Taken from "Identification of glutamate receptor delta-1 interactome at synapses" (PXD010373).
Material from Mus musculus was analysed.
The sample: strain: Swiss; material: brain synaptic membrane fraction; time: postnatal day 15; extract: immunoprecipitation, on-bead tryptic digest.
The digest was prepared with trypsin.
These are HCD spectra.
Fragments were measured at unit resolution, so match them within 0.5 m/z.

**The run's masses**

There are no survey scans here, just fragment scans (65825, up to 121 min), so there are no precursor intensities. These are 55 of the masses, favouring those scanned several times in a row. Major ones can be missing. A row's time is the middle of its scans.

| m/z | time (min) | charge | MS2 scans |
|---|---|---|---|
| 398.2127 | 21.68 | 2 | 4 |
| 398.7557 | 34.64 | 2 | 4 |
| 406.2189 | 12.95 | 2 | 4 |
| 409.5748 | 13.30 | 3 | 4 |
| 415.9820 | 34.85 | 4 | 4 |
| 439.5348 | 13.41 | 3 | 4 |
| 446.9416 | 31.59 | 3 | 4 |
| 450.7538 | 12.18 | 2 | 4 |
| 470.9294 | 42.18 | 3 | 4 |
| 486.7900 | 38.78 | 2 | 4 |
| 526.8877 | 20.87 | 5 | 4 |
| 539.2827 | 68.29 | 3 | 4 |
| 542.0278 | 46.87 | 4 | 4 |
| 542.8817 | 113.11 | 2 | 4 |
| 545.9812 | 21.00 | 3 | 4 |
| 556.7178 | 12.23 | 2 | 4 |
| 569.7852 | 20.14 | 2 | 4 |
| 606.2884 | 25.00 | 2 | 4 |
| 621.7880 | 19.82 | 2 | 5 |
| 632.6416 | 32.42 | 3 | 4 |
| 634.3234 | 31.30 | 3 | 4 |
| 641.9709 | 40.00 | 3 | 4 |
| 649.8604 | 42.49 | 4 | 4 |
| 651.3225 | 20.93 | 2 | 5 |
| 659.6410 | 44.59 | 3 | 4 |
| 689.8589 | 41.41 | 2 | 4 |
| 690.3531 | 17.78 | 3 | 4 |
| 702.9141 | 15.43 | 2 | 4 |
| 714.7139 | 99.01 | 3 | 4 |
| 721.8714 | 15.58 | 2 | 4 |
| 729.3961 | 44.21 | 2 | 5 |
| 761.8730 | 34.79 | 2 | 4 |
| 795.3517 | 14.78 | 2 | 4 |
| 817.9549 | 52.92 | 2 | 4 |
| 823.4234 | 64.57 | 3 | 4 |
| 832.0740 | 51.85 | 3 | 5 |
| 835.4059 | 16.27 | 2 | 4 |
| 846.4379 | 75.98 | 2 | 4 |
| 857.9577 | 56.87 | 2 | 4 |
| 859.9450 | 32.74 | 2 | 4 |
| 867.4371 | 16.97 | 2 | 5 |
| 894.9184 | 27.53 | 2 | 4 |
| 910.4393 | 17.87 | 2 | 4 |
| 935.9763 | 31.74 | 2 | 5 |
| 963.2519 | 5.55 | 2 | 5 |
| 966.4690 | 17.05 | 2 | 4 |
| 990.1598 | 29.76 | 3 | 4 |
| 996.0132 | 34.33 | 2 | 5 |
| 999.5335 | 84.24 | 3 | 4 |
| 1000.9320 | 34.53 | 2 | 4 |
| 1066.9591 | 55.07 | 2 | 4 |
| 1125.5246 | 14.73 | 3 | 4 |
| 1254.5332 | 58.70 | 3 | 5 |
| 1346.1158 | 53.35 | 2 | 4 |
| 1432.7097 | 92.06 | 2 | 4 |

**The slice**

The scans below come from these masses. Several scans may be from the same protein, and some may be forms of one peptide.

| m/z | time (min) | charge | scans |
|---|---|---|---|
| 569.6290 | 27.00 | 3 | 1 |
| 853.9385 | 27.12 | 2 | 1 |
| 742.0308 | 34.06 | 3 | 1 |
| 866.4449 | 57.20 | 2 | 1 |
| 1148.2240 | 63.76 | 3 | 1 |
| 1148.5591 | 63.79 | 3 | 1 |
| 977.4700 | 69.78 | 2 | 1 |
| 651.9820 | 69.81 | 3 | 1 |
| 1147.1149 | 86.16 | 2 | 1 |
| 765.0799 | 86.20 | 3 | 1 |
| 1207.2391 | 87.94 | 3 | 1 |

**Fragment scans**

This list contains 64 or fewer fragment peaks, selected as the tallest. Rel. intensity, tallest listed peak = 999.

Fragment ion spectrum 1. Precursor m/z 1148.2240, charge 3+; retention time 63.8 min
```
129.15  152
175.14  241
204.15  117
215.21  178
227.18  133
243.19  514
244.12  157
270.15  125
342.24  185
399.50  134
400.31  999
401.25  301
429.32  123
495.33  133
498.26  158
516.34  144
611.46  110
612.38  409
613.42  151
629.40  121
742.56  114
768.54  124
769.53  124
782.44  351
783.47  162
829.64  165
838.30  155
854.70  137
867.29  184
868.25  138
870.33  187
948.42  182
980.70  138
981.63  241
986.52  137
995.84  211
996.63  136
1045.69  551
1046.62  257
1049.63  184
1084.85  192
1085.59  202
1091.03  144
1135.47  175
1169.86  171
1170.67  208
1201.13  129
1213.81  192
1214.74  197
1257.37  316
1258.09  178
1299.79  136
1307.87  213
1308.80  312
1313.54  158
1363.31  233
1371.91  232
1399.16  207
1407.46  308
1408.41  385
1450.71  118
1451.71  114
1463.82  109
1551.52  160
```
Hits:
1) LEVSSLAQTSSAVASSTDGSIHTESVDGIPDPQR at M+1 (fair, 75%)
2) LEVSSLAQ[Deamidated]TSSAVASSTDGSIHTESVDGIPDPQR (speculative, 10%)
3) something unlisted (speculative, 15%)
Peak assignments (best match): y3 at 400.31, b2 at 243.19, y5 at 612.38, y7 at 782.44, y25^2 at 1257.37, y28^2 at 1407.46, y3 M+1 at 401.25, y1 at 175.14, y27^2 at 1371.91, y26^2 at 1307.87, b25-H2O^2 at 1214.74, y24^2 at 1213.81, b3 at 342.24, y20^2 at 1049.63, a2 at 215.21, y7 M+1 at 783.47, y12 at 1313.54, b5-H2O or y4-NH3 at 498.26, y5 M+1 at 613.42, b5 at 516.34, y16^2 at 854.70, b4 at 429.32, b6 at 629.40, y13 at 1450.71, y13 M+1 at 1451.71, b6-H2O at 611.46, y29^2 at 1463.82

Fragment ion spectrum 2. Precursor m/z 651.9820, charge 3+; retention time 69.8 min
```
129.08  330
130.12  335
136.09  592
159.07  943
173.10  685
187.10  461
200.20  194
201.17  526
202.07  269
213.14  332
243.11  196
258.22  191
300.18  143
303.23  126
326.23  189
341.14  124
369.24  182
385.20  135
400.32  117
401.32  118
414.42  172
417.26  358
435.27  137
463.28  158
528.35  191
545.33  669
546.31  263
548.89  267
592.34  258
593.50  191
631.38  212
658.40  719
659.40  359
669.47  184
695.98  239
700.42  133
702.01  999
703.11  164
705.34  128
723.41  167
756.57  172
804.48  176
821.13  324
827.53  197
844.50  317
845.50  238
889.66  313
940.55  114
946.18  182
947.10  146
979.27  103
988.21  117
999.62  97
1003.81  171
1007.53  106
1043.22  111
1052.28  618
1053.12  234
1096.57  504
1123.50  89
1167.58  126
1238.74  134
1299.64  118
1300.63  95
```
Hits:
1) SNSLLESTDYWLQNQR (good, 90%)
Peak assignments: immonium W at 159.07, y5 at 658.40, y4 at 545.33, immonium Y at 136.09, y5 M+1 at 659.40, y3 at 417.26, y6 at 844.50, y4 M+1 at 546.31, b4-NH3 at 385.20, b12^2 at 705.34, y2 at 303.23, y7 at 1007.53

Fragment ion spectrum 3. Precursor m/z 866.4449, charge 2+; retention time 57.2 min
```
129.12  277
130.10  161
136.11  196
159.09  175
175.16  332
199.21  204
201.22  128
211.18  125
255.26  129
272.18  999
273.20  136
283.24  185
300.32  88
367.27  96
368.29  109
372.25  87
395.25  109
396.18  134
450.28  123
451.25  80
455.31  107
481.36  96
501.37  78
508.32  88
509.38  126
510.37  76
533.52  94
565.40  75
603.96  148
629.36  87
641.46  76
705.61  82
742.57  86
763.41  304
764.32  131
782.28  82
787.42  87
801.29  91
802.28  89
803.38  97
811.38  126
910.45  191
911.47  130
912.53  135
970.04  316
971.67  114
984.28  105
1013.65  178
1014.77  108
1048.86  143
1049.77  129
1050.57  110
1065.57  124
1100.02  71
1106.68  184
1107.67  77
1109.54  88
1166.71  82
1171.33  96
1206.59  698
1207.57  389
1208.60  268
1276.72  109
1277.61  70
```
Hits:
1) LLGNGAPAQFPTDFQR (firm, 99%)
Peak assignments: y10 at 1206.59, y10 M+1 at 1207.57, y1 at 175.16, y6 at 763.41, a2 at 199.21, y7 at 910.45, y10^2 at 603.96, y6 M+1 at 764.32, y7 M+1 at 911.47, b6-NH3 at 509.38, y3 at 450.28, b5 at 455.31, b6-H2O at 508.32, y9 at 1109.54, y4 at 565.40

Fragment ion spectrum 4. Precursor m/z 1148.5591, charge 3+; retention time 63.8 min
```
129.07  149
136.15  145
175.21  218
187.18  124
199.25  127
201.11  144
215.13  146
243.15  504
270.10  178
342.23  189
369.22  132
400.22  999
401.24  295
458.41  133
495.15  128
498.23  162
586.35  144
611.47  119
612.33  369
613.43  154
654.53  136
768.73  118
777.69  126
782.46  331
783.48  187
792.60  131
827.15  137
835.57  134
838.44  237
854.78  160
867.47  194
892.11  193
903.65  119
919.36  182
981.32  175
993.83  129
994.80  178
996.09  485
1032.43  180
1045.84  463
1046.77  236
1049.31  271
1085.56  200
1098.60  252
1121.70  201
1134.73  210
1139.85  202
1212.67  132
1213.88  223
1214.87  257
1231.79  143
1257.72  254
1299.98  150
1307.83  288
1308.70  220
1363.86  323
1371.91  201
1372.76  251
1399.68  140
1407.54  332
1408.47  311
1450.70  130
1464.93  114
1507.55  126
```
Hits:
1) LEVSSLAQTSSAVASSTDGSIHTESVDGIPDPQR at M+2 (good, 90%)
2) LEVSSLAQ[Deamidated]TSSAVASSTDGSIHTESVDGIPDPQR at M+1 (speculative, 5%)
Peak assignments (best match): y3 at 400.22, b2 at 243.15, y5 at 612.33, y28^2 at 1407.54, y7 at 782.46, y3 M+1 at 401.24, y26^2 at 1307.83, y25^3 at 838.44, y24^2 at 1213.88, y1 at 175.21, y22^2 at 1134.73, y27^2 at 1371.91, b3 at 342.23, y7 M+1 at 783.48, b5-H2O or y4-NH3 at 498.23, y5 M+1 at 613.43, a2 at 215.13, y11 at 1212.67, y13 at 1450.70, y30^2 at 1507.55

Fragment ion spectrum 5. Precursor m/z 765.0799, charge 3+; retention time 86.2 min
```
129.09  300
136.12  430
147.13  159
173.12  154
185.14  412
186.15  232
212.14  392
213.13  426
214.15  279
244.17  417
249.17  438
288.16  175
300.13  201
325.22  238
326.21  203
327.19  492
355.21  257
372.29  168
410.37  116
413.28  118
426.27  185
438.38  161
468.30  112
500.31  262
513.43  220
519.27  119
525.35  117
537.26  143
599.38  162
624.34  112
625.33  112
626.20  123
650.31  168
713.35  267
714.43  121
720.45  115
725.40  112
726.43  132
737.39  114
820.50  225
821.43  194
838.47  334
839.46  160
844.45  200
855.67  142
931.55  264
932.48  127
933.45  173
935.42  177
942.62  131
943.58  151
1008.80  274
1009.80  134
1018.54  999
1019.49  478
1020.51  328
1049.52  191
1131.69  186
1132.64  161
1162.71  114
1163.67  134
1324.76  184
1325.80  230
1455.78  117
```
Hits:
1) LVNVSPDLPNLISSMNVQQPK (firm, 99%)
Peak assignments: y9 at 1018.54, b3 at 327.19, y9 M+1 at 1019.49, b2 at 213.13, y2 at 244.17, a2 at 185.14, b8 at 838.47, y1-H2O at 129.09, y6 at 713.35, y8 at 931.55, y4 at 500.31, y3-NH3 at 355.21, b8-H2O at 820.50, b5 at 513.43, y7 at 844.45, b10 at 1049.52, y10 at 1131.69, b4 at 426.27, b9 at 935.42, y3 at 372.29, y5 at 599.38, y10 M+1 at 1132.64, b8 M+1 at 839.46, y1 at 147.13, y8 M+1 at 932.48, y6 M+1 at 714.43, b10^2 at 525.35, y13 at 1455.78, b11 at 1162.71, b7 at 725.40

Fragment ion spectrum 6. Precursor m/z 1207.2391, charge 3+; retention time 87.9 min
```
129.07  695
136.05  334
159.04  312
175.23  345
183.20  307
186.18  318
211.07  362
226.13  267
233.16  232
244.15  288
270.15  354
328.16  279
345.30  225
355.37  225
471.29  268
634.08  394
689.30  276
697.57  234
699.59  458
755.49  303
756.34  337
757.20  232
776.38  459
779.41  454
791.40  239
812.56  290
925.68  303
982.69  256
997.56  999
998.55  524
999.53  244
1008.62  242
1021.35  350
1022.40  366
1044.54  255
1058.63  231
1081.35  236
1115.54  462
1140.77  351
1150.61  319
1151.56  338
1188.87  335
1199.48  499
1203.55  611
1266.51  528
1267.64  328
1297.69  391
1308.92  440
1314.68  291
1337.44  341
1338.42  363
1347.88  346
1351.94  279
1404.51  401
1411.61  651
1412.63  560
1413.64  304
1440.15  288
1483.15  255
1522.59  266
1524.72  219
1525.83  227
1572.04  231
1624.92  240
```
Hits:
1) GGAVAADGRIEPGDMLLQVNEINFENMSNDDAVR at M+2 (good, 95%)
Peak assignments: b11 at 997.56, y12 at 1411.61, y12 M+1 at 1412.63, b14 at 1266.51, b11 M+1 at 998.55, y7 at 776.38, b15^2 at 699.59, b14^2 at 634.08, y11 at 1297.69, y9 at 1021.35, y1 at 175.23, b13 at 1151.56, b14 M+1 at 1267.64, y10 at 1150.61, b3 at 186.18, b9 at 755.49, b17^2 at 812.56, y3-NH3 or a5 at 328.16, y6 at 689.30, b29^2 at 1522.59, y28-H2O^3 at 1058.63, y13 M+1 at 1525.83, y3 at 345.30, y13 at 1524.72

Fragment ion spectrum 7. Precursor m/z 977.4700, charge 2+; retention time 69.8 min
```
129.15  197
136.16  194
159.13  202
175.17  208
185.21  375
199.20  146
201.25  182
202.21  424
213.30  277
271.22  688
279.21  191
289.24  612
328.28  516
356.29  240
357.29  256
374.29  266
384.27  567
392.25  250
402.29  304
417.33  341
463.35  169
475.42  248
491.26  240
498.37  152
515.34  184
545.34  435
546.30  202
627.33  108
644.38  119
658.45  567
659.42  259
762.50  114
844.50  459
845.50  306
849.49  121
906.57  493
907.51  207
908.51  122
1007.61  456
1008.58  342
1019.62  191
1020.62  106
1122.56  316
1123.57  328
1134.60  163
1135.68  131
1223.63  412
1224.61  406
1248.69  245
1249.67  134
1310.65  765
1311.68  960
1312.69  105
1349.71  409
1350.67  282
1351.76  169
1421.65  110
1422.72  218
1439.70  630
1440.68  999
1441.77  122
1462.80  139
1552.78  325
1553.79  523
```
Same neutral mass as scan 2, in a different charge state and at about the same time. The peaks in common include scan 2's y3, y4, y5, y6 and y7.
Hits:
1) SNSLLESTDYWLQNQR (firm, 99%)
Peak assignments: y10 at 1310.65, b3-H2O at 271.22, y11 at 1439.70, b3 at 289.24, b4-H2O at 384.27, y5 at 658.45, y6 at 844.50, y7 at 1007.61, y4 at 545.34, b2 at 202.21, y9 at 1223.63, b2-NH3 at 185.21, y7 M+1 at 1008.58, y3 at 417.33, y12 at 1552.78, y8 at 1122.56, y6 M+1 at 845.50, b4 at 402.29, a4 at 374.29, y5 M+1 at 659.42, y11-NH3 at 1422.72, y1 at 175.17, immonium W at 159.13, y4 M+1 at 546.30, immonium Y at 136.16, b5 at 515.34, b5-NH3 at 498.37, b6 at 644.38, y11-H2O at 1421.65, b6-NH3 at 627.33

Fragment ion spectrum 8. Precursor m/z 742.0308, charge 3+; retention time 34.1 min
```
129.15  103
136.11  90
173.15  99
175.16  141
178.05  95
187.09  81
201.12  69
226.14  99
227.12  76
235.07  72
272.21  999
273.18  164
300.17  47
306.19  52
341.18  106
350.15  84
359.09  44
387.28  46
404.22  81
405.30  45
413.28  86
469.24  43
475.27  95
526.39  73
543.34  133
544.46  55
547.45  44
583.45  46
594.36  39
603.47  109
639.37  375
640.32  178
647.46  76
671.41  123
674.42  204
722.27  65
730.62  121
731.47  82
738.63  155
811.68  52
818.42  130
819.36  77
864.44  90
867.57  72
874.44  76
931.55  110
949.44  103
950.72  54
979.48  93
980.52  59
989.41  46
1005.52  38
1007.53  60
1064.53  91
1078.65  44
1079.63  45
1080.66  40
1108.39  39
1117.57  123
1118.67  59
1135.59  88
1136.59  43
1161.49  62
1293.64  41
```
Hits:
1) AARNPEPQDQGELFQGVDPR (firm, 99%)
Peak assignments: y2 at 272.21, b6 at 639.37, b6 M+1 at 640.32, y1 at 175.16, y5 at 543.34, y7 at 818.42, y6 at 671.41, y10 at 1117.57, y8 at 931.55, b9 at 979.48, b8 at 864.44, b4 at 413.28, y7 M+1 at 819.36, b12^2 at 647.46, y5-NH3 at 526.39, y10 M+1 at 1118.67, b9 M+1 at 980.52, y5 M+1 at 544.46, y3 at 387.28, y4-NH3 at 469.24, b12 at 1293.64

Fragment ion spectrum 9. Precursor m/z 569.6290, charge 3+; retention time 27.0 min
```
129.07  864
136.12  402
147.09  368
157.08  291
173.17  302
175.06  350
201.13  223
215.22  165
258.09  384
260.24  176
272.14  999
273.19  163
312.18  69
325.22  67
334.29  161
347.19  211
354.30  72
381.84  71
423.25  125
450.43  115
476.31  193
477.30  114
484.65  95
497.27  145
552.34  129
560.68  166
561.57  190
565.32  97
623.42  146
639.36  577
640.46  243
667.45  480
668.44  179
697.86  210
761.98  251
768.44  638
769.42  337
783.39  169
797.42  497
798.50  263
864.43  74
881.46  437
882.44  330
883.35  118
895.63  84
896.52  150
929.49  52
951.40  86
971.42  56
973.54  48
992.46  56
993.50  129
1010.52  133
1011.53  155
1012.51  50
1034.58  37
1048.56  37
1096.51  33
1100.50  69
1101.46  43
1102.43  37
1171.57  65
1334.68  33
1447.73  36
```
Hits:
1) IAQTARDDNVAEYLK (firm, 99%)
Peak assignments: y1-H2O at 129.07, y14^2 at 797.42, immonium Y at 136.12, y1 at 147.09, a2 or b3^2 at 157.08, y13^2 at 761.98, y12^2 at 697.86, y8^2 at 476.31, y2 at 260.24, y5 at 623.42, y4 at 552.34, y3 at 423.25, b9-H2O^2 or b9-NH3^2 at 484.65, y8 at 951.40, y9-H2O at 1048.56, b13 at 1447.73

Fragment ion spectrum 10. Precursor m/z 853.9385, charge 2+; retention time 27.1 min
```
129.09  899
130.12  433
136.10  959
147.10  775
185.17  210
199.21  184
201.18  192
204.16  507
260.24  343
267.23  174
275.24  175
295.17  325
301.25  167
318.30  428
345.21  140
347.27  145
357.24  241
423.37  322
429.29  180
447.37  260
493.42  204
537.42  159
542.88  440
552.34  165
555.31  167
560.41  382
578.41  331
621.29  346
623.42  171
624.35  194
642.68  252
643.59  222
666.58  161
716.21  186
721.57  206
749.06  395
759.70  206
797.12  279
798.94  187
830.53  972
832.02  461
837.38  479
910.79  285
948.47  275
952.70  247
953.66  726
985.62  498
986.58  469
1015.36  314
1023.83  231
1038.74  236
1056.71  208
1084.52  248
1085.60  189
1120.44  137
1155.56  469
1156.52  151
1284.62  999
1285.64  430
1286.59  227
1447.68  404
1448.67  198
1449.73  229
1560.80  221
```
Same neutral mass as scan 9, at another charge and at about the same time. Shared peaks include scan 9's b13, y1, y2, y3 and y4.
Hits:
1) IAQTARDDNVAEYLK (firm, 99%)
Peak assignments: b12 at 1284.62, immonium Y at 136.10, y1-H2O at 129.09, y1 at 147.10, b9 at 985.62, b11 at 1155.56, b10^2 at 542.88, b12 M+1 at 1285.64, b13 at 1447.68, y2 at 260.24, b11^2 at 578.41, b3-H2O at 295.17, y3 at 423.37, b10 at 1084.52, b14 at 1560.80, b2 at 185.17, b9^2 at 493.42, b13 M+1 at 1448.67, b6-NH3 at 624.35, b10 M+1 at 1085.60, y5 or b6-H2O at 623.42, y4 at 552.34, b11 M+1 at 1156.52

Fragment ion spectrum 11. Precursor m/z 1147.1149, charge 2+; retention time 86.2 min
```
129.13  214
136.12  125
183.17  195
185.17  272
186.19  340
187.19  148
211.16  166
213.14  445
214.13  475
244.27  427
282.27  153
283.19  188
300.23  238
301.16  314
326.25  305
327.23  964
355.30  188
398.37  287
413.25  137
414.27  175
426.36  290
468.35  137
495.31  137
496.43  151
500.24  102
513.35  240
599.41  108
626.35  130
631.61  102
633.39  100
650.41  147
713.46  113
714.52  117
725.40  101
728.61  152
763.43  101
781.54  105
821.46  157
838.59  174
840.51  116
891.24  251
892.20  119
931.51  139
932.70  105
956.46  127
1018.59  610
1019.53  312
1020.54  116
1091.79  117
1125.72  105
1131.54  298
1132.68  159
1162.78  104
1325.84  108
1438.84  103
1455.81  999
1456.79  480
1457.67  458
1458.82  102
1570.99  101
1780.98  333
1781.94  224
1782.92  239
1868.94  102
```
The same neutral mass as scan 5, in a different charge state and at about the same time. The peaks in common include that scan's y2, y4, y5, y6, y8, y9, y10 and y13.
Hits:
1) LVNVSPDLPNLISSMNVQQPK (firm, 99%)
Peak assignments: y13 at 1455.81, b3 at 327.23, y9 at 1018.59, y13 M+1 at 1456.79, b2 at 213.14, y2 at 244.27, y16 at 1780.98, y9 M+1 at 1019.53, y10 at 1131.54, b4 at 426.36, a4 at 398.37, a2 at 185.17, y16^2 at 891.24, b5 at 513.35, y16 M+1 at 1781.94, y1-H2O at 129.13, y3-NH3 at 355.30, b8 at 838.59, y10 M+1 at 1132.68, b8-NH3 at 821.46, y13^2 at 728.61, b5-NH3 at 496.43, y8 at 931.51, b5-H2O at 495.31, y6 at 713.46, y5 at 599.41, y8 M+1 at 932.70, b11 at 1162.78, y13-NH3 at 1438.84, y4 at 500.24, b7 at 725.40

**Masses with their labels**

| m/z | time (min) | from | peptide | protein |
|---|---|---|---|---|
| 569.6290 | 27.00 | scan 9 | IAQTARDDNVAEYLK | Tmcc1 |
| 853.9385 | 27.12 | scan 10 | IAQTARDDNVAEYLK | Tmcc1 |
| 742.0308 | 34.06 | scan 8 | AARNPEPQDQGELFQGVDPR | Vgf |
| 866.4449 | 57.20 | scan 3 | LLGNGAPAQFPTDFQR | Macf1 |
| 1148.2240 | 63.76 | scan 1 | LEVSSLAQTSSAVASSTDGSIHTESVDGIPDPQR at M+1 (uncertain) | Tmcc1 |
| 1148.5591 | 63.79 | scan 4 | LEVSSLAQTSSAVASSTDGSIHTESVDGIPDPQR at M+2 | Tmcc1 |
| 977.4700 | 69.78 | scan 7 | SNSLLESTDYWLQNQR | Sphkap |
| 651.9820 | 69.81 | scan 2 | SNSLLESTDYWLQNQR | Sphkap |
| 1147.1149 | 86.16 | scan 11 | LVNVSPDLPNLISSMNVQQPK | Sphkap |
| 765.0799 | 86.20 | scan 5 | LVNVSPDLPNLISSMNVQQPK | Sphkap |
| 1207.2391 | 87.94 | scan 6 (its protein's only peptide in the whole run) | GGAVAADGRIEPGDMLLQVNEINFENMSNDDAVR at M+2 | Dvl3 (rests on one peptide) |

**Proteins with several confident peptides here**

- Scans 1, 4, 9 and 10: 2 peptides of Transmembrane and coiled-coil domains protein 1 (Tmcc1, Q69ZZ6). These scans cover residues 192-225 and 246-260 of its 649 residues.
- Scans 2, 5, 7 and 11: 2 peptides of A-kinase anchor protein SPHKAP (Sphkap, Q6NSW3). These scans cover residues 48-63 and 102-122 of its 1687 residues.